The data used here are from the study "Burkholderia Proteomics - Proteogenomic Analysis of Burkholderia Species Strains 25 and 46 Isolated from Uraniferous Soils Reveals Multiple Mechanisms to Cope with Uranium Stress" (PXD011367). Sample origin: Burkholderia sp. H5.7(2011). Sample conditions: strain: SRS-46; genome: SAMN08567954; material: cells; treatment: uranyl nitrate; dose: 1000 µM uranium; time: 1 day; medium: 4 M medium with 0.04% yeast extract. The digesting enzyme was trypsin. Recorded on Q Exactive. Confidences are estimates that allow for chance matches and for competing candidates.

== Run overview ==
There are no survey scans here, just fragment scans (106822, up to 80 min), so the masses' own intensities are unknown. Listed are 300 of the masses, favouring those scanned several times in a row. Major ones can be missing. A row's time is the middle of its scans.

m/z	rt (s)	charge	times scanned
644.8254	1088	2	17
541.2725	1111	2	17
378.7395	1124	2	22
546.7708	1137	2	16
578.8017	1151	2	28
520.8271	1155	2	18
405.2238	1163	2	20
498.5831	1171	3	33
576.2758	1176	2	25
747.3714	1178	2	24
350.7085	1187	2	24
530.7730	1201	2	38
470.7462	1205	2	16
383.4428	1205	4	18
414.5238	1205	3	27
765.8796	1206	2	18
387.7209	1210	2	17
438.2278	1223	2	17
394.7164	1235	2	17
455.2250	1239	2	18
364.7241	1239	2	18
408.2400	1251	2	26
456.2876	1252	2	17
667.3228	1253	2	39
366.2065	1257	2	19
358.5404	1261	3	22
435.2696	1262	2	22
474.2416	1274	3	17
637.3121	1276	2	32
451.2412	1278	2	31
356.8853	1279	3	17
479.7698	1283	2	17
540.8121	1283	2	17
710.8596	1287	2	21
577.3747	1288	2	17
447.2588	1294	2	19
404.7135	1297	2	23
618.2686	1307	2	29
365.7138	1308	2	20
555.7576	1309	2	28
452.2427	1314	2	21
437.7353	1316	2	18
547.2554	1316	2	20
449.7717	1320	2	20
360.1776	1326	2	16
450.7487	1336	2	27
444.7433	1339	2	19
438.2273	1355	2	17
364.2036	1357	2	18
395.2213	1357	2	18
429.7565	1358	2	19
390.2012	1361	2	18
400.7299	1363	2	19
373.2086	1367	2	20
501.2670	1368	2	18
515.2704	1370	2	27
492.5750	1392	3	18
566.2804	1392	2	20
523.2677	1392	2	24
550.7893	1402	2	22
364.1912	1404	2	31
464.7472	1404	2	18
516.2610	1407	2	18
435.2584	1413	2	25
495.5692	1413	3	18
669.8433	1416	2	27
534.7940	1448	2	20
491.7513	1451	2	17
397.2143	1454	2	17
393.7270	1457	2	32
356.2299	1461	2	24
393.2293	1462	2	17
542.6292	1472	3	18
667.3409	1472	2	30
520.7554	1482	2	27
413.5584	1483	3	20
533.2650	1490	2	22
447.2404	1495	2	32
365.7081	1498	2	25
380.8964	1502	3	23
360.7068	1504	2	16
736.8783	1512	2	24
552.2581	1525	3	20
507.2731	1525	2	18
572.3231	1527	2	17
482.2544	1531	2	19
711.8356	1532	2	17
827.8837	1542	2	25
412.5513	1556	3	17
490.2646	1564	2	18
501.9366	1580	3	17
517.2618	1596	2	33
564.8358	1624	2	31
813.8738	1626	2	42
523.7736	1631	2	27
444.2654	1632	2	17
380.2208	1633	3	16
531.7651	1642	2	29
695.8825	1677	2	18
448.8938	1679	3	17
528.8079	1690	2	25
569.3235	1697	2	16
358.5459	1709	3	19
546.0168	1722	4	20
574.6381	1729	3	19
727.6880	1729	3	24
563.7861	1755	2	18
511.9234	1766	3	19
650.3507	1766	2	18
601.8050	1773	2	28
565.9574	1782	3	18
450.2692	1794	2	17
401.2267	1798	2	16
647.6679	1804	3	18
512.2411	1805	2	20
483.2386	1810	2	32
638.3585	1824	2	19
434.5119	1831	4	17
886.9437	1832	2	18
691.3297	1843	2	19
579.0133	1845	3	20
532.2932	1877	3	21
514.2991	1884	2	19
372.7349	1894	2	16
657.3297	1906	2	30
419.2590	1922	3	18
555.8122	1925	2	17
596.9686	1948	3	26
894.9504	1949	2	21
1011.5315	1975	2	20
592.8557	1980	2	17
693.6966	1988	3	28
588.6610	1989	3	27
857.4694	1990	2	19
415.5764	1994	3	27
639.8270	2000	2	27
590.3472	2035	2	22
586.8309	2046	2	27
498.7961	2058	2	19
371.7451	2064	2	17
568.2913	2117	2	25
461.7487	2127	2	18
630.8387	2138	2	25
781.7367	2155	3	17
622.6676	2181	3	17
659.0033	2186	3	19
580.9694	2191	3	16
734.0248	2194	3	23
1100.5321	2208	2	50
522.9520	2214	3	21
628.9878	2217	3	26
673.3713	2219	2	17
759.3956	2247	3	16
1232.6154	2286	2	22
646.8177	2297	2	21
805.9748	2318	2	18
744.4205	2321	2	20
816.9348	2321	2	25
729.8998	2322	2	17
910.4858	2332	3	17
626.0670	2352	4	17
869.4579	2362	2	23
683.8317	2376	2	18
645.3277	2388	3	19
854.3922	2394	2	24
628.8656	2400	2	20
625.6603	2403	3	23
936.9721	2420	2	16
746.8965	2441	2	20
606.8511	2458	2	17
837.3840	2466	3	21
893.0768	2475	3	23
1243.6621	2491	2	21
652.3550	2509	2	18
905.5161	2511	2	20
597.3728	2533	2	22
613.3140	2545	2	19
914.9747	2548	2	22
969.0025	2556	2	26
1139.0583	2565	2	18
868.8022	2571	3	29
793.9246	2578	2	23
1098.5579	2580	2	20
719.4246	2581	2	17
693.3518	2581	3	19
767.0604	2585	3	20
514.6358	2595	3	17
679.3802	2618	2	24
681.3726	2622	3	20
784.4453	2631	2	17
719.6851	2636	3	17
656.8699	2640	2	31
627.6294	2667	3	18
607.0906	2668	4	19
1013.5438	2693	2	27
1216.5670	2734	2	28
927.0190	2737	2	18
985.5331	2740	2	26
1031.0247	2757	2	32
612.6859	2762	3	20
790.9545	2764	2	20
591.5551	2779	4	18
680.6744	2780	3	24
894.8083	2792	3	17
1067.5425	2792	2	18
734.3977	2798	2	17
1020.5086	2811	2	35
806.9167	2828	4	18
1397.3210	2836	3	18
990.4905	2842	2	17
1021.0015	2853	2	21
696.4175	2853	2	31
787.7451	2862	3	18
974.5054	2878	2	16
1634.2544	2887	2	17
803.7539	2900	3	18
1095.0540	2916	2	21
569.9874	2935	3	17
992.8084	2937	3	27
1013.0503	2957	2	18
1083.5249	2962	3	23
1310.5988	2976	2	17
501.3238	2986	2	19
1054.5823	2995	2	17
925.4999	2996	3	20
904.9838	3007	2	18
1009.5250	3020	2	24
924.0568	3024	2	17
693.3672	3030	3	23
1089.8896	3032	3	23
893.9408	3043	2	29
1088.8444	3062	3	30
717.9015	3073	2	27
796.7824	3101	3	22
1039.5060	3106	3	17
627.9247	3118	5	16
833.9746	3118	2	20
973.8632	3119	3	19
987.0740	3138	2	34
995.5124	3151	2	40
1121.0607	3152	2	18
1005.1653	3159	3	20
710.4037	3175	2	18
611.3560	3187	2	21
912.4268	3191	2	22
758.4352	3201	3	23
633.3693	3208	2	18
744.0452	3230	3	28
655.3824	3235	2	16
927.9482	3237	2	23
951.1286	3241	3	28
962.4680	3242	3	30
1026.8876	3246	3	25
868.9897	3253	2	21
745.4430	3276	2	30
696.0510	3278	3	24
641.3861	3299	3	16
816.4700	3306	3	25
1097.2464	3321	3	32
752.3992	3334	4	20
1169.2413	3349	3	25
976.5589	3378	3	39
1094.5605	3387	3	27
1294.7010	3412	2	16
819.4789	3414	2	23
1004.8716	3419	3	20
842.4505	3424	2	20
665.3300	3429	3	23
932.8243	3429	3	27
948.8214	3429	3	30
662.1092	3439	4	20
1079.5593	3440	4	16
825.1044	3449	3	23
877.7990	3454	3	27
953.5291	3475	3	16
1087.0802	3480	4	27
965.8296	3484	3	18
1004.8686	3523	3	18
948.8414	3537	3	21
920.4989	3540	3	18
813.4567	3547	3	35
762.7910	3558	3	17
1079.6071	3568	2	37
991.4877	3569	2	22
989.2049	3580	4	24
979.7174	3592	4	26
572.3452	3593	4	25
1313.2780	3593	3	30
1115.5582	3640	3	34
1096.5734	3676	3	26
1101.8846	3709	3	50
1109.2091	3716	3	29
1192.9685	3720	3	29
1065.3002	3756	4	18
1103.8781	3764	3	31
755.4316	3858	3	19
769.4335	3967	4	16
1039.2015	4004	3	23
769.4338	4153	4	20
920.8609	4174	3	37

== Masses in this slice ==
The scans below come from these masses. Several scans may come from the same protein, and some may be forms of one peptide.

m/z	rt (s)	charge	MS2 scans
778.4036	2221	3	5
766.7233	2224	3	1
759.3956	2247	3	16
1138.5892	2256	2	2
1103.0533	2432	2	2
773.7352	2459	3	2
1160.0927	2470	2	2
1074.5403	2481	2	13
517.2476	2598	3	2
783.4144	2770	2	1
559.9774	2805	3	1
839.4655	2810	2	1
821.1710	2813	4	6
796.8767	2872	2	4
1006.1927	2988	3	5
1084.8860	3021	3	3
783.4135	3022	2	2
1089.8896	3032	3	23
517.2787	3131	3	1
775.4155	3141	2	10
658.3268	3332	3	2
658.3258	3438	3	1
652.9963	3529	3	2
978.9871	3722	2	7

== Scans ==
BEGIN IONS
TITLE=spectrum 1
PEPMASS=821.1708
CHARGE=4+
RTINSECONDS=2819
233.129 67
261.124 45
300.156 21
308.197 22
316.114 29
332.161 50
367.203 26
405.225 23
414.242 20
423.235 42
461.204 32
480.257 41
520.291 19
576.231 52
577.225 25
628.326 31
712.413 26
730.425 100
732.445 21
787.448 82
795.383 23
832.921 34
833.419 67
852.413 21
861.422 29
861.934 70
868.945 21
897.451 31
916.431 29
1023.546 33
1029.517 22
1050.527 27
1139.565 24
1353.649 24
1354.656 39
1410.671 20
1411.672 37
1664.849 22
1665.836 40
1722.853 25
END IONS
Ions assigned: nothing assigned
Best hit: unassigned

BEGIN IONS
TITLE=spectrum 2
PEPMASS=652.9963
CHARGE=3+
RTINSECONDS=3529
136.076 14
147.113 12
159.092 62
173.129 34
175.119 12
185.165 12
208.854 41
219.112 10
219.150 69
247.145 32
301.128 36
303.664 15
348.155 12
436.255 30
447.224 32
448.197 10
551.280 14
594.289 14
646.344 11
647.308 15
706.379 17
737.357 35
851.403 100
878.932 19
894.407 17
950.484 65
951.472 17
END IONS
Ions assigned: 147.113 y1 | 436.255 y4 | 551.280 y5 | 737.357 y6 | 851.403 y7 | 950.484 y8 | 247.145 b2 | 447.224 b4 | 594.289 b5 | 894.407 b7 | 219.150 a2 | 647.308 p-NH3+++ | 219.112 int AF | 301.128 int WN | 348.155 int EAF | 448.197 int FWN | 159.092 imm(W)
Best hit: FVEAFWNIVNWDFAAK, near certain

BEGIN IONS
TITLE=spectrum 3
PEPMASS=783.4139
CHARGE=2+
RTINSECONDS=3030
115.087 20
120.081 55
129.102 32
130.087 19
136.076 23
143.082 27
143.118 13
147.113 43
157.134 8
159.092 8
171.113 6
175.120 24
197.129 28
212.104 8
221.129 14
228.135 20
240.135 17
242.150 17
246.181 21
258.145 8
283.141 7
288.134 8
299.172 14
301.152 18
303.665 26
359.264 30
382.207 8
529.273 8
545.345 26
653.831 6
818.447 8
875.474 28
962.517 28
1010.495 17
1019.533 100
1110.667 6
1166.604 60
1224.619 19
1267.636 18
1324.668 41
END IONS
Ions assigned: 147.113 y1 | 246.181 y2 | 359.264 y3 | 545.345 y4 | 818.447 y6 | 875.474 y7 | 962.517 y8 | 1019.533 y9 | 1166.604 y10 | 1267.636 y11 | 1324.668 y12 | 143.082 b2 | 242.150 b3 | 299.172 b4 | 129.102 y1-H2O | 130.087 y1-NH3 | 653.831 y12-H2O++ | 382.207 b5-H2O | 529.273 b6-H2O | 115.087 a2 | 143.118 int AV-CO | 171.113 int AV | 228.135 int AVG | 240.135 int VGT-H2O | 258.145 int VGT | 120.081 imm(F) | 159.092 imm(W)
Best hit: AAVGTFGSGW[Oxidation]AWLVK, likely

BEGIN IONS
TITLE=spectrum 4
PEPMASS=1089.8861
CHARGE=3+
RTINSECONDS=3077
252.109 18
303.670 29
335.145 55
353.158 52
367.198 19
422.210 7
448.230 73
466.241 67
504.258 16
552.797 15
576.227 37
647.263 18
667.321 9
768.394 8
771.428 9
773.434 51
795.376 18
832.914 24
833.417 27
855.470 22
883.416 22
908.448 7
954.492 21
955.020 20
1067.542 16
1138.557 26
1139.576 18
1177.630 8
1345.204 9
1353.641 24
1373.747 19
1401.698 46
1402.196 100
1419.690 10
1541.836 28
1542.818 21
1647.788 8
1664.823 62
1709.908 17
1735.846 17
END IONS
Ions assigned: 367.198 y3 | 504.258 y4 | 667.321 y5 | 795.376 y6 | 908.448 y7 | 1138.557 y9 | 1353.641 y11 | 1664.823 y14 | 832.914 y14++ | 1735.846 y15 | 1401.698 y25++ | 252.109 b2 | 353.158 b3 | 466.241 b4 | 773.434 b7 | 552.797 b10++ | 1419.690 b13 | 1647.788 y14-NH3 | 335.145 b3-H2O | 448.230 b4-H2O | 576.227 int PYAED | 647.263 int PYAEDA | 833.417 y14++ isotope | 1402.196 y25++ isotope
Best hit: [Carbamyl]-AHTLPPLPYAEDALAPTISQETIQYHYGK, very likely

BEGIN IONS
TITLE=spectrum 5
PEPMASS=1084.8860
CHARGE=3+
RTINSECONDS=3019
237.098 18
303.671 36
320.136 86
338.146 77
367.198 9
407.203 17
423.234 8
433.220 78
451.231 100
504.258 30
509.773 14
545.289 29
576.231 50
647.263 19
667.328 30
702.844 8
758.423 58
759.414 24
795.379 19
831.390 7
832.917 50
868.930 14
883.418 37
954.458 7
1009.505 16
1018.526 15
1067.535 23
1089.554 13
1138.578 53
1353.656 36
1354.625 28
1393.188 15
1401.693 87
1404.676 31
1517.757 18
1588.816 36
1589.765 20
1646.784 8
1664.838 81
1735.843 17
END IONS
Relative to scan 4, the neutral mass is about 15.00 Da lighter. The peaks in common include that scan's y4, y5, y6, y11, y14, y14++, y15 and y25++. Moved by the same mass, divided by the ion's charge: scan 4's b4 to 451.231, b7 to 758.423, b10++ to 545.289, b13 to 1404.676.
Ions assigned: 367.198 y3 | 504.258 y4 | 667.328 y5 | 795.379 y6 | 1009.505 y8 | 1353.656 y11 | 1664.838 y14 | 832.917 y14++ | 1735.843 y15 | 1401.693 y25++ | 237.098 b2 | 338.146 b3 | 451.231 b4 | 758.423 b7 | 1018.526 b9 | 509.773 b9++ | 1089.554 b10 | 545.289 b10++ | 1404.676 b13 | 702.844 b13++ | 1517.757 b14 | 1588.816 b15 | 1393.188 y25-NH3++ | 320.136 b3-H2O | 433.220 b4-H2O | 423.234 a4 | 576.231 int PYAED | 647.263 int PYAEDA
Best hit: [Formyl]-AHTLPPLPYAEDALAPTISQETIQYHYGK, very likely

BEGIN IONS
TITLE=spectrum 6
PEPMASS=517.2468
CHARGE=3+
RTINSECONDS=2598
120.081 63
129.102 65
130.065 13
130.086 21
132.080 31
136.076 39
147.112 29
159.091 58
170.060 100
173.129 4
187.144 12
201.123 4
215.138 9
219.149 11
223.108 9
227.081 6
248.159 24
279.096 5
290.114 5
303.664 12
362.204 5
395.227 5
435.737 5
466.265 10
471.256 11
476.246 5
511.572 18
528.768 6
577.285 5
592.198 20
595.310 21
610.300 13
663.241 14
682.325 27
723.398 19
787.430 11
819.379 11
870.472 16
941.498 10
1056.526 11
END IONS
Ions assigned: 147.112 y1 | 248.159 y2 | 395.227 y3 | 466.265 y4 | 595.310 y5 | 723.398 y6 | 362.204 y6++ | 870.472 y7 | 435.737 y7++ | 941.498 y8 | 471.256 y8++ | 1056.526 y9 | 528.768 y9++ | 610.300 y10++ | 682.325 y12++ | 129.102 y1-H2O | 130.086 y1-NH3 | 511.572 p-NH3+++ | 279.096 int YD | 476.246 int AFKE | 120.081 imm(F) | 136.076 imm(Y) | 159.091 imm(W)
Best hit: WGSYDAFKEAFTK, near certain

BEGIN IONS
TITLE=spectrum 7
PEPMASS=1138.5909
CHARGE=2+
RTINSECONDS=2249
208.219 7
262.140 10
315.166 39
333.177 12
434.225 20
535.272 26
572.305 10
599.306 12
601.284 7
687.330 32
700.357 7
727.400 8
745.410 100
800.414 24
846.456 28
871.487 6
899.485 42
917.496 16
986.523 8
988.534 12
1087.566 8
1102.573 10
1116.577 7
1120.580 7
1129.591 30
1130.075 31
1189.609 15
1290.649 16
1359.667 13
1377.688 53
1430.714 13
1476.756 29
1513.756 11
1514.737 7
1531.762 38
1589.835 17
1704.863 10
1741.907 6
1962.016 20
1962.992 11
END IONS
Ions assigned: 262.140 y2 | 333.177 y3 | 434.225 y4 | 535.272 y5 | 745.410 y7 | 846.456 y8 | 917.496 y9 | 988.534 y10 | 1102.573 y11 | 1189.609 y12 | 1290.649 y13 | 1377.688 y14 | 1476.756 y15 | 1589.835 y16 | 1704.863 y17 | 1962.016 y20 | 315.166 b3 | 572.305 b6 | 687.330 b7 | 800.414 b8 | 899.485 b9 | 986.523 b10 | 1087.566 b11 | 1359.667 b14 | 1430.714 b15 | 1531.762 b16 | 1741.907 b18 | 727.400 y7-H2O | 1513.756 b16-H2O | 1514.737 b16-NH3 | 871.487 a9 | 1129.591 p-H2O++ | 1130.075 p-NH3++ | 599.306 int PLTTAD
Best hit: KADGSLDIVSTSNAATPLTTADK, near certain

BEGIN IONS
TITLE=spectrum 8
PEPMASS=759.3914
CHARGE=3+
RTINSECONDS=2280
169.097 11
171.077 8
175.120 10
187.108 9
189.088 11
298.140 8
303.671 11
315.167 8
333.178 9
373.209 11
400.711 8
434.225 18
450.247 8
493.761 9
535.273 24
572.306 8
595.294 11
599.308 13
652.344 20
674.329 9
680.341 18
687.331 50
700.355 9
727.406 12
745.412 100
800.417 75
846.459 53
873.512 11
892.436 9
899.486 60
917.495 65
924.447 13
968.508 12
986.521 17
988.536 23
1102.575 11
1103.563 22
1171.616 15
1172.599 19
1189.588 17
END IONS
The same neutral mass as scan 7, at another charge. Shared peaks include scan 7's y3, y4, y5, y7, y8, y9, y10 and y11.
Ions assigned: 333.178 y3 | 434.225 y4 | 535.273 y5 | 745.412 y7 | 373.209 y7++ | 846.459 y8 | 917.495 y9 | 988.536 y10 | 1102.575 y11 | 315.167 b3 | 572.306 b6 | 687.331 b7 | 800.417 b8 | 400.711 b8++ | 899.486 b9 | 450.247 b9++ | 986.521 b10 | 493.761 b10++ | 680.341 b14++ | 727.406 y7-H2O | 298.140 b3-NH3 | 968.508 b10-H2O | 169.097 int VS-H2O | 171.077 int ST-H2O | 187.108 int VS | 189.088 int ST | 599.308 int PLTTAD
Best hit: KADGSLDIVSTSNAATPLTTADK, near certain

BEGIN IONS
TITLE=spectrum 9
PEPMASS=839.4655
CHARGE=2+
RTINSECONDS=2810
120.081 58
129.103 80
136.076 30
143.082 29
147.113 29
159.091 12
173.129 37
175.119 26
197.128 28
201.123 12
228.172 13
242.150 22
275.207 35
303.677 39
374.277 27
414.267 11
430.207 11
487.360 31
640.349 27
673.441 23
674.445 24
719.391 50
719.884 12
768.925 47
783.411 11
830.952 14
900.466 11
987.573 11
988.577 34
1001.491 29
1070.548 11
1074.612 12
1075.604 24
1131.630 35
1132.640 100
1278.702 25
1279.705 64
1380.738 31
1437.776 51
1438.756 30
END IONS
Ions assigned: 147.113 y1 | 275.207 y2 | 374.277 y3 | 487.360 y4 | 673.441 y5 | 987.573 y8 | 1074.612 y9 | 1131.630 y10 | 1278.702 y11 | 143.082 b2 | 242.150 b3 | 129.103 y1-H2O | 830.952 p-NH3++ | 120.081 imm(F) | 159.091 imm(W)
Best hit: AAVGTFGSGWAWLVKK, near certain

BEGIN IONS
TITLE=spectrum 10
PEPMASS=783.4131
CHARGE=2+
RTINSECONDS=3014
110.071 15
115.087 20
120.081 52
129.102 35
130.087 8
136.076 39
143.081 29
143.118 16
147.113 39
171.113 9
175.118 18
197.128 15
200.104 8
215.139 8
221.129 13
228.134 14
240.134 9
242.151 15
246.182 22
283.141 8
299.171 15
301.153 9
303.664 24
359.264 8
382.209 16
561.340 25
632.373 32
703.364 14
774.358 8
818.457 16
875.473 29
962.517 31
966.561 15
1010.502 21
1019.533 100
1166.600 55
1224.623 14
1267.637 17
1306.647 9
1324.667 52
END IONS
Against scan 9, this peptide measures about 112.10 Da lighter. Recurring here: that scan's b2, b3 and y1. Shifted by that mass: that scan's y5 to 561.340 (y4 here), y8 to 875.473 (y7 here), y9 to 962.517 (y8 here), y10 to 1019.533 (y9 here), y11 to 1166.600 (y10 here).
Ions assigned: 147.113 y1 | 246.182 y2 | 359.264 y3 | 561.340 y4 | 632.373 y5 | 818.457 y6 | 875.473 y7 | 962.517 y8 | 1019.533 y9 | 1166.600 y10 | 1267.637 y11 | 1324.667 y12 | 143.081 b2 | 242.151 b3 | 299.171 b4 | 129.102 y1-H2O | 130.087 y1-NH3 | 1306.647 y12-H2O | 703.364 y13-H2O++ | 382.209 b5-H2O | 115.087 a2 | 143.118 int AV-CO | 171.113 int AV | 228.134 int AVG | 120.081 imm(F)
Best hit: AAVGTFGSGWAW[Oxidation]LVK, very likely

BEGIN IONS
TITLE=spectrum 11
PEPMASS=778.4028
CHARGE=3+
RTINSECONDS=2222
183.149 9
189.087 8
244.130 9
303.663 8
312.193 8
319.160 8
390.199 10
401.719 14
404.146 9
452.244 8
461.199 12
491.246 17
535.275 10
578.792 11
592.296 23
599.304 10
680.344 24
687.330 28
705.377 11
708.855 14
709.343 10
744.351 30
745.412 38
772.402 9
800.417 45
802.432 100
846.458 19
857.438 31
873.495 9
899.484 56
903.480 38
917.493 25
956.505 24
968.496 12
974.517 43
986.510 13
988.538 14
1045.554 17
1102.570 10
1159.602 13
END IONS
Against scan 7, this peptide measures about 57.02 Da heavier. Recurring here: scan 7's b7, b8, b9 and b10. Moved by the same mass: scan 7's y2 to 319.160, y3 to 390.199, y4 to 491.246, y5 to 592.296, y7 to 802.432.
Ions assigned: 319.160 y2 | 390.199 y3 | 491.246 y4 | 592.296 y5 | 705.377 y6 | 802.432 y7 | 401.719 y7++ | 903.480 y8 | 452.244 y8++ | 974.517 y9 | 1045.554 y10 | 1159.602 y11 | 687.330 b7 | 800.417 b8 | 899.484 b9 | 986.510 b10 | 680.344 b14++ | 956.505 y9-H2O | 708.855 y14-H2O++ | 709.343 y14-NH3++ | 535.275 b11-H2O++ | 578.792 b12-H2O++ | 772.402 p-H2O+++ | 189.087 int ST | 244.130 int AAT | 312.193 int TPL
Best hit: KADGSLDIVSTSNAATPLTTAD[Carbamidomethyl]K, likely

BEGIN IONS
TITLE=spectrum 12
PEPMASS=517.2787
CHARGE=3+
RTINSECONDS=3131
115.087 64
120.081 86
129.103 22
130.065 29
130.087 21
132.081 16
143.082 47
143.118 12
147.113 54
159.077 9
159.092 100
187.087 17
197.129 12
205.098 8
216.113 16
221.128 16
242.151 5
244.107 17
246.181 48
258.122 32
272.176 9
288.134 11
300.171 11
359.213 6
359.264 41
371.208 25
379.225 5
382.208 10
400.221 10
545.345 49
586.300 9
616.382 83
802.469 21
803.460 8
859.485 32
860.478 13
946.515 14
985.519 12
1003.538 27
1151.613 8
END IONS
Against scan 10, this peptide measures about 16.00 Da lighter. The peaks in common include scan 10's b2, b3, y1, y2 and y3. Shifted by that mass: scan 10's y4 to 545.345, y5 to 616.382, y6 to 802.469, y7 to 859.485, y8 to 946.515.
Ions assigned: 147.113 y1 | 246.181 y2 | 359.264 y3 | 545.345 y4 | 616.382 y5 | 802.469 y6 | 859.485 y7 | 946.515 y8 | 1003.538 y9 | 143.082 b2 | 242.151 b3 | 400.221 b5 | 129.103 y1-H2O | 130.087 y1-NH3 | 985.519 y9-H2O | 382.208 b5-H2O | 586.300 b7-H2O | 115.087 a2 | 159.077 int GT | 205.098 int FG | 216.113 int GW-CO | 244.107 int GW | 258.122 int WA | 272.176 int WL-CO | 300.171 int WL | 371.208 int AWL | 120.081 imm(F) | 159.092 imm(W)
Best hit: AAVGTFGSGWAWLVK, near certain

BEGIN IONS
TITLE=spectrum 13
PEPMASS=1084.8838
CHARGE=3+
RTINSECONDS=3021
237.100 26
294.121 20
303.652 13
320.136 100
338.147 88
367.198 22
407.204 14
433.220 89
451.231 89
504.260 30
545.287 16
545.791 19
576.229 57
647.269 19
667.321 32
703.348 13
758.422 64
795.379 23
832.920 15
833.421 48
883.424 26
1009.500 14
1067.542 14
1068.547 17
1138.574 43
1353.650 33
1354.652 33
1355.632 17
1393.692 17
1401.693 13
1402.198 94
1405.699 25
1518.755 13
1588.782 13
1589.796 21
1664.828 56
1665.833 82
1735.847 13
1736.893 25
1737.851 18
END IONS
The same precursor as scan 5 and at about the same time. Recurring here: scan 5's y5, y6, y8, y11, y14, y14++, y15 and y25++.
Ions assigned: 367.198 y3 | 504.260 y4 | 667.321 y5 | 795.379 y6 | 1009.500 y8 | 1138.574 y9 | 1353.650 y11 | 1664.828 y14 | 832.920 y14++ | 1735.847 y15 | 1401.693 y25++ | 237.100 b2 | 338.147 b3 | 451.231 b4 | 758.422 b7 | 545.287 b10++ | 1588.782 b15 | 320.136 b3-H2O | 433.220 b4-H2O | 576.229 int PYAED | 647.269 int PYAEDA | 545.791 b10++ isotope | 1354.652 y11 isotope | 1589.796 b15 isotope | 1665.833 y14 isotope
Best hit: [Formyl]-AHTLPPLPYAEDALAPTISQETIQYHYGK, very likely

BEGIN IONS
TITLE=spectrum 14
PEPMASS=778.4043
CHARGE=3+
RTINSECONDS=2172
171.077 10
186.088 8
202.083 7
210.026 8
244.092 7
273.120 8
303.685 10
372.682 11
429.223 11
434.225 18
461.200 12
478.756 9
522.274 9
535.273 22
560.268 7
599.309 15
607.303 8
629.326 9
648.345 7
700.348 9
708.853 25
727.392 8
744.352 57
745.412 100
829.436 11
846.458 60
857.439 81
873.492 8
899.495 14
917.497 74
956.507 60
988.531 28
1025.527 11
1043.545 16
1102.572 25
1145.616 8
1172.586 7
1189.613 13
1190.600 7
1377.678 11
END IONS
Against scan 7, the neutral mass is about 57.02 Da heavier. Shared peaks include scan 7's y5, y7, y8, y9, y10, y11, y12 and y14. Moved by the same mass: that scan's b6 to 629.326, b7 to 744.352, b8 to 857.439, b9 to 956.507, b10 to 1043.545.
Ions assigned: 434.225 y4 | 535.273 y5 | 745.412 y7 | 846.458 y8 | 917.497 y9 | 988.531 y10 | 1102.572 y11 | 1189.613 y12 | 1377.678 y14 | 629.326 b6 | 744.352 b7 | 372.682 b7++ | 857.439 b8 | 429.223 b8++ | 956.507 b9 | 478.756 b9++ | 1043.545 b10 | 522.274 b10++ | 708.853 b14++ | 727.392 y7-H2O | 829.436 y8-NH3 | 1172.586 y12-NH3 | 1025.527 b10-H2O | 607.303 b12-H2O++ | 700.348 b14-NH3++ | 186.088 int NA | 202.083 int SN | 244.092 int ADG | 273.120 int SNA
Best hit: [Carbamidomethyl]-KADGSLDIVSTSNAATPLTTADK, toss-up or KAD[Carbamidomethyl]GSLDIVSTSNAATPLTTADK, long shot
The peaks do not settle the modification site.

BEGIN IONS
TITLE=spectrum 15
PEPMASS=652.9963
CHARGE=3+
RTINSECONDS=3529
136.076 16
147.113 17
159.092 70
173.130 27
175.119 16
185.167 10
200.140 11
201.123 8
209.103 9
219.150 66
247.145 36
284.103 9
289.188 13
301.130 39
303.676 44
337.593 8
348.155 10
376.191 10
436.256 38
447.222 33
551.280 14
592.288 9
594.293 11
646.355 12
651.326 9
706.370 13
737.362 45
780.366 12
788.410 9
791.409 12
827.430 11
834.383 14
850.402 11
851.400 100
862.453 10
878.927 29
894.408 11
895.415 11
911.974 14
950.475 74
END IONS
The same precursor as scan 2 and at about the same time. The peaks in common include scan 2's b5, b7, y1, y4, y5, y6, y7 and y8.
Ions assigned: 147.113 y1 | 289.188 y3 | 436.256 y4 | 551.280 y5 | 737.362 y6 | 851.400 y7 | 950.475 y8 | 791.409 y13++ | 247.145 b2 | 376.191 b3 | 447.222 b4 | 594.293 b5 | 780.366 b6 | 894.408 b7 | 200.140 y2-H2O | 201.123 y2-NH3 | 834.383 y7-NH3 | 219.150 a2 | 301.130 int WN | 348.155 int EAF | 159.092 imm(W) | 895.415 b7 isotope
Best hit: FVEAFWNIVNWDFAAK, near certain

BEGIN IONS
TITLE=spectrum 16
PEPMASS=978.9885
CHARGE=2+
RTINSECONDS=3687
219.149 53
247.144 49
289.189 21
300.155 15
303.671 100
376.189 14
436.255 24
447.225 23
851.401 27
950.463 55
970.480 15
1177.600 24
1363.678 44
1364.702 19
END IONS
The same neutral mass as scan 2, at another charge, but 3 min later. The peaks in common include that scan's b2, b4, y4, y7 and y8.
Ions assigned: 289.189 y3 | 436.255 y4 | 851.401 y7 | 950.463 y8 | 1177.600 y10 | 1363.678 y11 | 247.144 b2 | 376.189 b3 | 447.225 b4 | 219.149 a2 | 970.480 p-NH3++ | 300.155 int VEA
Best hit: FVEAFWNIVNWDFAAK, near certain

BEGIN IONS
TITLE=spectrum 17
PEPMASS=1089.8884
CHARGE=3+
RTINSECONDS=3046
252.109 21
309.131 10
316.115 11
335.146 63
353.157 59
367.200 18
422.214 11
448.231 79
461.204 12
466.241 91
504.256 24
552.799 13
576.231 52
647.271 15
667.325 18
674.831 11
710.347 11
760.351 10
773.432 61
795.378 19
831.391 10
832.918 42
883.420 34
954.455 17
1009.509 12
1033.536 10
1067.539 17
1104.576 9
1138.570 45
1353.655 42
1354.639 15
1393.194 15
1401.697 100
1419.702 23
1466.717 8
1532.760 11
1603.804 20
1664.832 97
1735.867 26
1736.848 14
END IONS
Same precursor as scan 4. Shared peaks include that scan's y5, y6, y9, y11, y14, y14++, y15 and y25++.
Ions assigned: 367.200 y3 | 504.256 y4 | 667.325 y5 | 795.378 y6 | 1009.509 y8 | 1138.570 y9 | 1353.655 y11 | 1466.717 y12 | 1664.832 y14 | 832.918 y14++ | 1735.867 y15 | 1401.697 y25++ | 252.109 b2 | 353.157 b3 | 466.241 b4 | 773.432 b7 | 1033.536 b9 | 1104.576 b10 | 552.799 b10++ | 674.831 b12++ | 1419.702 b13 | 710.347 b13++ | 1532.760 b14 | 1603.804 b15 | 1393.194 y25-NH3++ | 335.146 b3-H2O | 448.231 b4-H2O | 316.115 int AED | 461.204 int PYAE | 576.231 int PYAED | 647.271 int PYAEDA
Best hit: [Carbamyl]-AHTLPPLPYAEDALAPTISQETIQYHYGK, very likely

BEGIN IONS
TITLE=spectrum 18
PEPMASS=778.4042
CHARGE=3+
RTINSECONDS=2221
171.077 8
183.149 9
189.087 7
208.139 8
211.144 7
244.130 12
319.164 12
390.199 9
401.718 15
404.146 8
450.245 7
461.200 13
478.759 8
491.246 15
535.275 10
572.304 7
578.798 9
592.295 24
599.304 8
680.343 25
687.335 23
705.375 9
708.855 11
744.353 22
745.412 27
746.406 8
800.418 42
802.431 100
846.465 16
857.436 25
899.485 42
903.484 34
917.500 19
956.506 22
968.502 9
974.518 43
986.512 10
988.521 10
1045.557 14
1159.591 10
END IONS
Against scan 7, this peptide measures about 57.02 Da heavier. Shared peaks include scan 7's b6, b7, b8, b9 and b10. Shifted by that mass: that scan's y2 to 319.164, y3 to 390.199, y4 to 491.246, y5 to 592.295, y7 to 802.431.
Ions assigned: 319.164 y2 | 390.199 y3 | 491.246 y4 | 592.295 y5 | 705.375 y6 | 802.431 y7 | 401.718 y7++ | 903.484 y8 | 974.518 y9 | 1045.557 y10 | 1159.591 y11 | 572.304 b6 | 687.335 b7 | 800.418 b8 | 899.485 b9 | 450.245 b9++ | 986.512 b10 | 680.343 b14++ | 956.506 y9-H2O | 478.759 y9-H2O++ | 708.855 y14-H2O++ | 968.502 b10-H2O | 535.275 b11-H2O++ | 578.798 b12-H2O++ | 171.077 int ST-H2O | 183.149 int PL-CO | 189.087 int ST | 211.144 int PL | 244.130 int AAT
Best hit: KADGSLDIVSTSNAATPLTTAD[Carbamidomethyl]K, likely

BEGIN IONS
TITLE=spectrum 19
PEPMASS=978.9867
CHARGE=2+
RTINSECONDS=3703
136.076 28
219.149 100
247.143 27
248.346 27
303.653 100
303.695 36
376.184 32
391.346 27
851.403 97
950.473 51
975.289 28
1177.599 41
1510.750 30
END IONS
Same precursor as scan 16 and at about the same time. Shared peaks include that scan's b2, b3, y7, y8 and y10.
Ions assigned: 851.403 y7 | 950.473 y8 | 1177.599 y10 | 1510.750 y12 | 247.143 b2 | 376.184 b3 | 219.149 a2
Best hit: FVEAFWNIVNWDFAAK, very likely

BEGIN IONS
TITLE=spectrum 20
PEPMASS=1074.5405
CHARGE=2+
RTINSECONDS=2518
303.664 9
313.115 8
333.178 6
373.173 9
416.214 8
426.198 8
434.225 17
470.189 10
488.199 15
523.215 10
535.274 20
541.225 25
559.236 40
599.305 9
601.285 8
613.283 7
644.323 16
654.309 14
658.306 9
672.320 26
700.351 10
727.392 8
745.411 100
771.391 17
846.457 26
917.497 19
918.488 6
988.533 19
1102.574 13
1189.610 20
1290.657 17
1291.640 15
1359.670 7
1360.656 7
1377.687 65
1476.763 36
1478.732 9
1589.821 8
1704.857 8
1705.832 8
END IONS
Compared with scan 8, this peptide measures about 128.09 Da lighter. Recurring here: scan 8's y3, y4, y5, y7, y8, y9, y10 and y11. Shifted by that mass: scan 8's b7 to 559.236 (b6 here), b8 to 672.320 (b7 here), b9 to 771.391 (b8 here).
Ions assigned: 333.178 y3 | 434.225 y4 | 535.274 y5 | 745.411 y7 | 846.457 y8 | 917.497 y9 | 988.533 y10 | 1102.574 y11 | 1189.610 y12 | 1290.657 y13 | 1377.687 y14 | 1476.763 y15 | 1704.857 y17 | 559.236 b6 | 672.320 b7 | 771.391 b8 | 416.214 y4-H2O | 727.392 y7-H2O | 1359.670 y14-H2O | 1360.656 y14-NH3 | 313.115 b4-H2O | 426.198 b5-H2O | 541.225 b6-H2O | 654.309 b7-H2O | 644.323 a7 | 373.173 int DGSL | 599.305 int PLTTAD
Best hit: ADGSLDIVSTSNAATPLTTADK, near certain

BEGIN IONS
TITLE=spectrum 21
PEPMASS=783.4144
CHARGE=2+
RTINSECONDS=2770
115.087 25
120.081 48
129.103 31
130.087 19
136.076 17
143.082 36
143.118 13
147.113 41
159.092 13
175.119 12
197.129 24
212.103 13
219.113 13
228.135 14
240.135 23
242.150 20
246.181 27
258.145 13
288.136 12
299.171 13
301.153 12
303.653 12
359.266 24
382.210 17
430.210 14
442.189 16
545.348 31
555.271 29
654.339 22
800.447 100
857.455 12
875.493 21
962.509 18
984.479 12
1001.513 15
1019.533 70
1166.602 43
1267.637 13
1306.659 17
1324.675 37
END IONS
Same precursor as scan 10, but 4 min earlier. A modification may sit on another residue here, which would move the fragments between the two sites. The peaks in common include that scan's b4, y1, y2, y3, y8, y9, y10 and y12.
Ions assigned: 147.113 y1 | 246.181 y2 | 359.266 y3 | 545.348 y4 | 962.509 y8 | 1019.533 y9 | 1166.602 y10 | 1324.675 y12 | 143.082 b2 | 242.150 b3 | 299.171 b4 | 129.103 y1-H2O | 130.087 y1-NH3 | 1001.513 y9-H2O | 1306.659 y12-H2O | 382.210 b5-H2O | 115.087 a2 | 228.135 int AVG | 240.135 int VGT-H2O | 258.145 int VGT | 120.081 imm(F) | 159.092 imm(W)
Best hit: AAVGTFGSGW[Oxidation]AWLVK, likely

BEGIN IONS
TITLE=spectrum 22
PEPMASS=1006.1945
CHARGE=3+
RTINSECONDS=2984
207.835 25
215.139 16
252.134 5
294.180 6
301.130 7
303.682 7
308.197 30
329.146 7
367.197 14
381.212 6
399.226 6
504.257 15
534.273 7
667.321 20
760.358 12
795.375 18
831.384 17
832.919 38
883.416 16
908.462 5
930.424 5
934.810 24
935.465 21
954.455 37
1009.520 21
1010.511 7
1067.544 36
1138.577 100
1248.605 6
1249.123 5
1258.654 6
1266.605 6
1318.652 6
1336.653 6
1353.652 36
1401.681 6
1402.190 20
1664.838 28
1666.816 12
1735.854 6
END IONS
Relative to scan 13, the neutral mass is about 236.07 Da lighter. Recurring here: that scan's y5, y6, y8, y11, y14, y14++, y15 and y25++.
Ions assigned: 367.197 y3 | 504.257 y4 | 667.321 y5 | 795.375 y6 | 908.462 y7 | 1009.520 y8 | 1266.605 y10 | 1353.652 y11 | 1664.838 y14 | 832.919 y14++ | 1735.854 y15 | 1401.681 y25++ | 934.810 y25+++ | 215.139 b2 | 1248.605 y10-H2O | 294.180 b3-H2O | 308.197 int LPP | 399.226 int PTIS | 1402.190 y25++ isotope
Best hit: TLPPLPYAEDALAPTISQETIQYHYGK, very likely

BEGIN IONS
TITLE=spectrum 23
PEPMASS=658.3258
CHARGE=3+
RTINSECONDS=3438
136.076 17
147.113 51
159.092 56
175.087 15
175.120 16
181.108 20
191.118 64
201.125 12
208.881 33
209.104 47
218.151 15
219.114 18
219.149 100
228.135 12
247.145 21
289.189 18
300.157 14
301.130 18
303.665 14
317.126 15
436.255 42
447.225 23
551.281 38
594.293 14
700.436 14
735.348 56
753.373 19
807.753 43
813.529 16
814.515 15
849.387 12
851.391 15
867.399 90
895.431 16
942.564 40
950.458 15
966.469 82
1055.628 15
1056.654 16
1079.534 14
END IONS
Against scan 2, this peptide measures about 15.99 Da heavier. The peaks in common include scan 2's b2, b4, b5, y1, y4 and y5. Shifted by that mass: that scan's y7 to 867.399, y8 to 966.469.
Ions assigned: 147.113 y1 | 218.151 y2 | 289.189 y3 | 436.255 y4 | 551.281 y5 | 867.399 y7 | 966.469 y8 | 247.145 b2 | 447.225 b4 | 594.293 b5 | 201.125 y2-NH3 | 735.348 y6-H2O | 849.387 y7-H2O | 219.149 a2 | 191.118 int AF-CO | 219.114 int AF | 228.135 int NI | 300.157 int VEA | 301.130 int WN | 317.126 int NW[Oxidation] | 159.092 imm(W)
Best hit: FVEAFWNIVNW[Oxidation]DFAAK, likely

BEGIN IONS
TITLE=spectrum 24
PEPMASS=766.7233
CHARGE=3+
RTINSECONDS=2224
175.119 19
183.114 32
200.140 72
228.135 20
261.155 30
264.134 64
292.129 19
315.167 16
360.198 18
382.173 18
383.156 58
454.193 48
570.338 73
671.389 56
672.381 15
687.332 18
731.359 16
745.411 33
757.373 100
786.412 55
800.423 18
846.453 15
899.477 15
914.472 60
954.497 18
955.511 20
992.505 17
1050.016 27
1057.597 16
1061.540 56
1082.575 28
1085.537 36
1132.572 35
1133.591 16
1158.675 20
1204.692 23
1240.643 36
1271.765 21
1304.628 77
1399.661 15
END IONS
Ions assigned: nothing assigned
Best hit: no peptide assigned

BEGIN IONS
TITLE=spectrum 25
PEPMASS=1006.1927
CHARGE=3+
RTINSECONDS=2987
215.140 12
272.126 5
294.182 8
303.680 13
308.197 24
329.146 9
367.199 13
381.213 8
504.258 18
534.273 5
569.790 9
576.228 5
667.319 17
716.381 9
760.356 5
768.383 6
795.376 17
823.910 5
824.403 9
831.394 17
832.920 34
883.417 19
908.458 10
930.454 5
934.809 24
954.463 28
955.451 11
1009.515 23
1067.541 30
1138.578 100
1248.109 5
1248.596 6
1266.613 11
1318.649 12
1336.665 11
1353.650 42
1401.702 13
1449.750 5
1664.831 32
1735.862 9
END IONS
Same precursor as scan 22 and at about the same time. Shared peaks include scan 22's y8, y10, y11, y14, y14++, y15, y25++ and y25+++.
Ions assigned: 367.199 y3 | 504.258 y4 | 667.319 y5 | 795.376 y6 | 908.458 y7 | 1009.515 y8 | 569.790 y9++ | 1266.613 y10 | 1353.650 y11 | 1664.831 y14 | 832.920 y14++ | 1735.862 y15 | 1248.109 y22++ | 1401.702 y25++ | 934.809 y25+++ | 215.140 b2 | 1449.750 b14 | 1248.596 y10-H2O | 823.910 y14-H2O++ | 824.403 y14-NH3++ | 294.182 b3-H2O | 308.197 int LPP | 576.228 int PYAED
Best hit: TLPPLPYAEDALAPTISQETIQYHYGK, near certain

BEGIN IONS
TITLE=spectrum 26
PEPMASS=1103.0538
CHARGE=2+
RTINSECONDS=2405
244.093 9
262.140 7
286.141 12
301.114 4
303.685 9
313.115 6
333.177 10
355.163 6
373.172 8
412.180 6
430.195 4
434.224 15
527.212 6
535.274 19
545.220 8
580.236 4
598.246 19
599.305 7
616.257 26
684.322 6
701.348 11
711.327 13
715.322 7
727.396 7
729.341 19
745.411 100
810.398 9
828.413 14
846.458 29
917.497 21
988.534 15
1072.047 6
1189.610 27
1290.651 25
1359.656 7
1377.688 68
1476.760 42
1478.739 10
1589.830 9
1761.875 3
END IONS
Relative to scan 20, the neutral mass is about 57.03 Da heavier. Shared peaks include scan 20's y7, y8, y9, y10, y12, y13, y14 and y15. Moved by the same mass: that scan's b6 to 616.257, b7 to 729.341, b8 to 828.413, y17 to 1761.875.
Ions assigned: 262.140 y2 | 333.177 y3 | 434.224 y4 | 535.274 y5 | 745.411 y7 | 846.458 y8 | 917.497 y9 | 988.534 y10 | 1189.610 y12 | 1290.651 y13 | 1377.688 y14 | 1476.760 y15 | 1589.830 y16 | 1761.875 y17 | 244.093 b3 | 616.257 b6 | 729.341 b7 | 828.413 b8 | 1359.656 b14 | 727.396 y7-H2O | 313.115 b4-H2O | 598.246 b6-H2O | 711.327 b7-H2O | 810.398 b8-H2O | 701.348 a7 | 286.141 int LD[Carbamidomethyl] | 355.163 int SLD[Carbamidomethyl]-H2O | 373.172 int SLD[Carbamidomethyl] | 430.195 int GSLD[Carbamidomethyl] | 599.305 int PLTTAD
Best hit: ADGSLD[Carbamidomethyl]IVSTSNAATPLTTADK, likely or AD[Carbamidomethyl]GSLDIVSTSNAATPLTTADK, long shot
The peaks do not settle the modification site.

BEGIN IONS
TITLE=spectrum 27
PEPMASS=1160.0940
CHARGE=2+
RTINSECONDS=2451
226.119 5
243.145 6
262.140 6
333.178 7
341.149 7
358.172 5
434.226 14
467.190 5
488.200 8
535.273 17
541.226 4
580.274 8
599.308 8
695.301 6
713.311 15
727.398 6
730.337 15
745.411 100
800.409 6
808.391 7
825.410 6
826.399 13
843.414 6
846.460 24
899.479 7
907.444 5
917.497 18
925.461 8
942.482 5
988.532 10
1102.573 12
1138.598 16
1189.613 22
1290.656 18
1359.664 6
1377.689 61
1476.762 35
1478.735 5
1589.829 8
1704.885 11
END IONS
Compared with scan 7, this peptide measures about 43.01 Da heavier. Recurring here: that scan's y10, y11, y12, y13, y14, y15, y16 and y17. Moved by the same mass: that scan's b3 to 358.172, b7 to 730.337, b8 to 843.414, b9 to 942.482.
Ions assigned: 262.140 y2 | 333.178 y3 | 434.226 y4 | 535.273 y5 | 745.411 y7 | 846.460 y8 | 917.497 y9 | 988.532 y10 | 1102.573 y11 | 1189.613 y12 | 1290.656 y13 | 1377.689 y14 | 1476.762 y15 | 1589.829 y16 | 1704.885 y17 | 243.145 b2 | 358.172 b3 | 730.337 b7 | 843.414 b8 | 942.482 b9 | 727.398 y7-H2O | 899.479 y9-H2O | 1359.664 y14-H2O | 226.119 b2-NH3 | 341.149 b3-NH3 | 713.311 b7-NH3 | 825.410 b8-H2O | 826.399 b8-NH3 | 925.461 b9-NH3 | 599.308 int PLTTAD
Best hit: [Carbamyl]-KADGSLDIVSTSNAATPLTTADK, very likely

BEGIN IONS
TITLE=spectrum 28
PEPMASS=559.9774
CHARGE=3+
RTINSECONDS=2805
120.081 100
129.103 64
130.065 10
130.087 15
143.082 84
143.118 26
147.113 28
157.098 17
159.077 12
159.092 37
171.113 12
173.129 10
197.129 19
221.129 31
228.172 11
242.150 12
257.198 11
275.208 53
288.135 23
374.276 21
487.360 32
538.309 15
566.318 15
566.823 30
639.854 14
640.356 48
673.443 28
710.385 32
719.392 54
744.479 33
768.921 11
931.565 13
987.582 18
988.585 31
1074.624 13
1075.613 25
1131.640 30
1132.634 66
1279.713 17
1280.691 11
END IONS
The same neutral mass as scan 9, at another charge and at about the same time. Recurring here: scan 9's y1, y2, y3, y4, y5, y8, y9 and y10.
Ions assigned: 147.113 y1 | 275.208 y2 | 374.276 y3 | 487.360 y4 | 673.443 y5 | 744.479 y6 | 987.582 y8 | 1074.624 y9 | 1131.640 y10 | 566.318 y10++ | 639.854 y11++ | 143.082 b2 | 242.150 b3 | 129.103 y1-H2O | 130.087 y1-NH3 | 257.198 y2-H2O | 710.385 y13-NH3++ | 143.118 int AV-CO | 157.098 int VG | 159.077 int GT | 171.113 int AV | 228.172 int VK | 120.081 imm(F) | 159.092 imm(W)
Best hit: AAVGTFGSGWAWLVKK, near certain

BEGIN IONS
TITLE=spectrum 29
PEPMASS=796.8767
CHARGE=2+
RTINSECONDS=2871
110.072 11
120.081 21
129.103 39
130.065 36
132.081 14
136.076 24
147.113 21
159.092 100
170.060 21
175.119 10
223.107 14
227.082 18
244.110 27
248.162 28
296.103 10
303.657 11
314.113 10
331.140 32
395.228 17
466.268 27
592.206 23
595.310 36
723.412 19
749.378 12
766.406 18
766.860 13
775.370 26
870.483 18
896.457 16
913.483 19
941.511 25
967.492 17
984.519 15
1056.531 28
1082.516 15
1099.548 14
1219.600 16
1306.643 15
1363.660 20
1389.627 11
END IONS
Relative to scan 6, this peptide measures about 43.02 Da heavier. Recurring here: scan 6's y1, y2, y3, y4 and y5. Shifted by that mass: scan 6's y6 to 766.406, y7 to 913.483, y8 to 984.519, y9 to 1099.548.
Ions assigned: 147.113 y1 | 248.162 y2 | 395.228 y3 | 466.268 y4 | 595.310 y5 | 766.406 y6 | 913.483 y7 | 984.519 y8 | 1099.548 y9 | 244.110 b2 | 331.140 b3 | 129.103 y1-H2O | 749.378 y6-NH3 | 896.457 y7-NH3 | 967.492 y8-NH3 | 1082.516 y9-NH3 | 1389.627 y12-NH3 | 120.081 imm(F) | 136.076 imm(Y) | 159.092 imm(W)
Best hit: WGSYDAFK[Carbamyl]EAFTK, very likely

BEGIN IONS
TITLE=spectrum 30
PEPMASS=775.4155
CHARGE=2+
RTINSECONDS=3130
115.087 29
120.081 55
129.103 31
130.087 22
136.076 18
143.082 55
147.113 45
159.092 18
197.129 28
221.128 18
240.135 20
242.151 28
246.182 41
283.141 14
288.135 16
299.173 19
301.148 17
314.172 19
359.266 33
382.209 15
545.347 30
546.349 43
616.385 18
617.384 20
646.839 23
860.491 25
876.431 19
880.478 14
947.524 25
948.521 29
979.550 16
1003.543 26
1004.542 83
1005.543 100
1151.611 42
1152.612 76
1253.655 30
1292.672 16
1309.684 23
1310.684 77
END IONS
The same neutral mass as scan 12, at another charge and at about the same time. Recurring here: that scan's b2, b3, y1, y2, y3, y4, y5 and y9.
Ions assigned: 147.113 y1 | 246.182 y2 | 359.266 y3 | 545.347 y4 | 616.385 y5 | 1003.543 y9 | 143.082 b2 | 242.151 b3 | 299.173 b4 | 129.103 y1-H2O | 130.087 y1-NH3 | 382.209 b5-H2O | 115.087 a2 | 120.081 imm(F) | 159.092 imm(W)
Best hit: AAVGTFGSGWAWLVK, near certain

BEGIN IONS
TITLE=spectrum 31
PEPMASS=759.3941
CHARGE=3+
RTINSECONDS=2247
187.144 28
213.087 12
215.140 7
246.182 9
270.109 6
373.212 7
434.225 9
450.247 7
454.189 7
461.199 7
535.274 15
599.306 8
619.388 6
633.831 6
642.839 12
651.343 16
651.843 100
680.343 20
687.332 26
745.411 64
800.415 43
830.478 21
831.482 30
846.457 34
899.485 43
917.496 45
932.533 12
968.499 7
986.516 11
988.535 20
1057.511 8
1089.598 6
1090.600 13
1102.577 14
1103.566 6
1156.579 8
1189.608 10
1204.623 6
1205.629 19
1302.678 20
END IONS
The same neutral mass as scan 7, at another charge and at about the same time. Recurring here: that scan's y4, y5, y7, y8, y9, y10, y11 and y12.
Ions assigned: 434.225 y4 | 535.274 y5 | 745.411 y7 | 373.212 y7++ | 846.457 y8 | 917.496 y9 | 988.535 y10 | 1102.577 y11 | 1189.608 y12 | 687.332 b7 | 800.415 b8 | 899.485 b9 | 450.247 b9++ | 986.516 b10 | 680.343 b14++ | 968.499 b10-H2O | 1156.579 b12-H2O | 187.144 int LT-CO | 215.140 int LT | 599.306 int PLTTAD
Best hit: KADGSLDIVSTSNAATPLTTADK, near certain

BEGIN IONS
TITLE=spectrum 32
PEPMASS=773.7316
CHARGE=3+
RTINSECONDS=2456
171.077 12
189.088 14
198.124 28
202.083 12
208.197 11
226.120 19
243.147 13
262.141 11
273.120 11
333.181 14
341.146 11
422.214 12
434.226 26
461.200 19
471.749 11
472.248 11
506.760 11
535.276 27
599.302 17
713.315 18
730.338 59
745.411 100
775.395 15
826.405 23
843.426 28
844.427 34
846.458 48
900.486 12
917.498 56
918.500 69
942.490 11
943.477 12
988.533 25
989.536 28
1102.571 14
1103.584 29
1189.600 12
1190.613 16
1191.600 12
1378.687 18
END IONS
The same neutral mass as scan 27, at another charge and at about the same time. Shared peaks include scan 27's y4, y5, y7, y8, y9, y10, y11 and y12.
Ions assigned: 262.141 y2 | 333.181 y3 | 434.226 y4 | 535.276 y5 | 745.411 y7 | 846.458 y8 | 917.498 y9 | 988.533 y10 | 1102.571 y11 | 1189.600 y12 | 243.147 b2 | 730.338 b7 | 843.426 b8 | 422.214 b8++ | 942.490 b9 | 471.749 b9++ | 943.477 b19++ | 844.427 y17-NH3++ | 900.486 y18-H2O++ | 226.120 b2-NH3 | 341.146 b3-NH3 | 171.077 b3-NH3++ | 713.315 b7-NH3 | 826.405 b8-NH3 | 189.088 int ST | 202.083 int SN | 273.120 int SNA | 599.302 int PLTTAD | 472.248 b9++ isotope | 989.536 y10 isotope | 1190.613 y12 isotope
Best hit: [Carbamyl]-KADGSLDIVSTSNAATPLTTADK, likely or K[Carbamyl]ADGSLDIVSTSNAATPLTTADK, long shot
The peaks do not settle the modification site.

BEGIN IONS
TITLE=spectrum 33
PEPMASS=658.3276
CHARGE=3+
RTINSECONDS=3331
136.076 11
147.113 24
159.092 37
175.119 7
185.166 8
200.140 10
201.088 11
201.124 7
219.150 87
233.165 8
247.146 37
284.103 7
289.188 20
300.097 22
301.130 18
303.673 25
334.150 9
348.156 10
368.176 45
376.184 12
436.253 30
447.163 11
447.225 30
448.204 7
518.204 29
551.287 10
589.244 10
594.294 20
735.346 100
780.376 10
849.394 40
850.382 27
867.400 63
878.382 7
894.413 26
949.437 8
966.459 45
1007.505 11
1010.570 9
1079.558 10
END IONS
Relative to scan 2, this peptide measures about 15.99 Da heavier. Shared peaks include that scan's b2, b4, b5, b7, y1, y4 and y5. Shifted by that mass: scan 2's y7 to 867.400, y8 to 966.459.
Ions assigned: 147.113 y1 | 289.188 y3 | 436.253 y4 | 551.287 y5 | 867.400 y7 | 966.459 y8 | 1079.558 y9 | 247.146 b2 | 376.184 b3 | 447.225 b4 | 594.294 b5 | 780.376 b6 | 894.413 b7 | 1007.505 b8 | 200.140 y2-H2O | 201.124 y2-NH3 | 735.346 y6-H2O | 368.176 y6-H2O++ | 849.394 y7-H2O | 850.382 y7-NH3 | 949.437 y8-NH3 | 219.150 a2 | 201.088 int EA | 301.130 int WN | 348.156 int EAF | 159.092 imm(W)
Best hit: FVEAFWNIVNW[Oxidation]DFAAK, likely

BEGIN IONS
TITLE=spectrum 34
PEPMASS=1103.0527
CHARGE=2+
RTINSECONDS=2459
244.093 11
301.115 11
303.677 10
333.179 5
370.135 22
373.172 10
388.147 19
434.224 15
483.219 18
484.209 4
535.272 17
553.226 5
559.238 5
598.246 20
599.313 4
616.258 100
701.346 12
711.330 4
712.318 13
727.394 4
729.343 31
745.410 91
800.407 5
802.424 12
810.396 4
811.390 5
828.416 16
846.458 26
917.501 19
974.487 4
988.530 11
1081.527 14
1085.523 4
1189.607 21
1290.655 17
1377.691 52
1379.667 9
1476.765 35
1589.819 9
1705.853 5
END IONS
Relative to scan 20, this peptide measures about 57.02 Da heavier. The peaks in common include scan 20's y7, y8, y9, y10, y12, y13, y14 and y15. Shifted by that mass: that scan's b6 to 616.258, b7 to 729.343, b8 to 828.416.
Ions assigned: 333.179 y3 | 434.224 y4 | 535.272 y5 | 745.410 y7 | 846.458 y8 | 917.501 y9 | 988.530 y10 | 1189.607 y12 | 1290.655 y13 | 1377.691 y14 | 1476.765 y15 | 244.093 b2 | 301.115 b3 | 388.147 b4 | 616.258 b6 | 729.343 b7 | 828.416 b8 | 727.394 y7-H2O | 370.135 b4-H2O | 483.219 b5-H2O | 598.246 b6-H2O | 711.330 b7-H2O | 810.396 b8-H2O | 1085.523 b11-H2O | 701.346 a7 | 373.172 int GSLD
Best hit: AD[Carbamidomethyl]GSLDIVSTSNAATPLTTADK, toss-up or [Carbamidomethyl]-ADGSLDIVSTSNAATPLTTADK, long shot
The peaks do not settle the modification site.

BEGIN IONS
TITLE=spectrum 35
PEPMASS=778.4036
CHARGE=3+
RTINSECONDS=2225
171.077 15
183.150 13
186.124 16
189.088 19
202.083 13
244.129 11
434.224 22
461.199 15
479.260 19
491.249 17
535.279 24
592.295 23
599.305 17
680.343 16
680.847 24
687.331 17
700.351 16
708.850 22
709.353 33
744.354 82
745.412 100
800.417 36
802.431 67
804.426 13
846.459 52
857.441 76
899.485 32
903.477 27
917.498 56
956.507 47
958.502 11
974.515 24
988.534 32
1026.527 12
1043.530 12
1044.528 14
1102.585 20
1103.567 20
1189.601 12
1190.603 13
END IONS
Relative to scan 7, the neutral mass is about 57.02 Da heavier. Recurring here: that scan's y4, y5, y7, y8, y9, y10, y11 and y12. Moved by the same mass: scan 7's b7 to 744.354, b8 to 857.441, b9 to 956.507, b10 to 1043.530.
Ions assigned: 434.224 y4 | 535.279 y5 | 745.412 y7 | 846.459 y8 | 917.498 y9 | 988.534 y10 | 1102.585 y11 | 1189.601 y12 | 186.124 b1 | 744.354 b7 | 857.441 b8 | 956.507 b9 | 1043.530 b10 | 708.850 b14++ | 244.129 y2-H2O | 899.485 y9-H2O | 680.343 y14-H2O++ | 1026.527 b10-NH3 | 700.351 b14-NH3++ | 171.077 int ST-H2O | 189.088 int ST | 202.083 int SN | 599.305 int PLTTAD | 680.847 y14-H2O++ isotope | 709.353 b14++ isotope | 1044.528 b10 isotope | 1190.603 y12 isotope
Best hit: [Carbamidomethyl]-KADGSLDIVSTSNAATPLTTADK, toss-up or K[Carbamidomethyl]ADGSLDIVSTSNAATPLTTADK, long shot or KADGSLD[Carbamidomethyl]IVSTSNAATPLTTADK, long shot or KAD[Carbamidomethyl]GSLDIVSTSNAATPLTTADK, long shot
The peaks do not settle the modification site.

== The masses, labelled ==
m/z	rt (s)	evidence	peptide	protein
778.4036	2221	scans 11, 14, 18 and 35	KADGSLDIVSTSNAATPLTTAD[Carbamidomethyl]K (uncertain)	Superoxide dismutase (A0A107XGN0), if the peptide is right
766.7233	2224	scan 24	unlabelled	-
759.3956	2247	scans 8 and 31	KADGSLDIVSTSNAATPLTTADK	Superoxide dismutase (A0A107XGN0)
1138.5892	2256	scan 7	KADGSLDIVSTSNAATPLTTADK	Superoxide dismutase (A0A107XGN0)
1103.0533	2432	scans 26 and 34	ADGSLD[Carbamidomethyl]IVSTSNAATPLTTADK (uncertain)	Superoxide dismutase (A0A107XGN0), if the peptide is right
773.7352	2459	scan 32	[Carbamyl]-KADGSLDIVSTSNAATPLTTADK (site uncertain)	Superoxide dismutase (A0A107XGN0)
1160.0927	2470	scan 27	[Carbamyl]-KADGSLDIVSTSNAATPLTTADK	Superoxide dismutase (A0A107XGN0)
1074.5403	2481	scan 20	ADGSLDIVSTSNAATPLTTADK	Superoxide dismutase (A0A107XGN0)
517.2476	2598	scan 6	WGSYDAFKEAFTK	Superoxide dismutase (A0A107XGN0)
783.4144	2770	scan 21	AAVGTFGSGW[Oxidation]AWLVK (uncertain)	Superoxide dismutase (A0A107XGN0), if the peptide is right
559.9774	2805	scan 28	AAVGTFGSGWAWLVKK	Superoxide dismutase (A0A107XGN0)
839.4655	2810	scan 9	AAVGTFGSGWAWLVKK	Superoxide dismutase (A0A107XGN0)
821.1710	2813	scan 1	unlabelled	-
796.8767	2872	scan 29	WGSYDAFK[Carbamyl]EAFTK	Superoxide dismutase (A0A107XGN0)
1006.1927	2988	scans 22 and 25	TLPPLPYAEDALAPTISQETIQYHYGK	Superoxide dismutase (A0A107XGN0)
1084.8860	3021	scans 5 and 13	[Formyl]-AHTLPPLPYAEDALAPTISQETIQYHYGK	Superoxide dismutase (A0A107XGN0)
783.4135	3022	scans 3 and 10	AAVGTFGSGWAW[Oxidation]LVK	Superoxide dismutase (A0A107XGN0)
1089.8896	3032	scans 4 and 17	[Carbamyl]-AHTLPPLPYAEDALAPTISQETIQYHYGK	Superoxide dismutase (A0A107XGN0)
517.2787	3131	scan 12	AAVGTFGSGWAWLVK	Superoxide dismutase (A0A107XGN0)
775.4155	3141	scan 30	AAVGTFGSGWAWLVK	Superoxide dismutase (A0A107XGN0)
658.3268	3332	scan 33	FVEAFWNIVNW[Oxidation]DFAAK (uncertain)	Superoxide dismutase (A0A107XGN0), if the peptide is right
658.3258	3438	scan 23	FVEAFWNIVNW[Oxidation]DFAAK (uncertain)	Superoxide dismutase (A0A107XGN0), if the peptide is right
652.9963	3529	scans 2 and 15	FVEAFWNIVNWDFAAK	Superoxide dismutase (A0A107XGN0)
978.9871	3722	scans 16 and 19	FVEAFWNIVNWDFAAK	Superoxide dismutase (A0A107XGN0)

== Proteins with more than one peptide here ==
- Scans 2, 4, 5, 6, 7, 8, 9, 10, 12, 13, 15, 16, 17, 19, 20, 22, 25, 27, 28, 29, 30, 31, 32 and 35: 8 peptides of Superoxide dismutase (BGV66_15695, A0A107XGN0, Burkholderia ubonensis). These scans cover residues 2-30, 101-151 and 174-189 of its 192 residues. Scans 3, 11, 14, 18, 21, 23, 26, 33 and 34 may belong here too.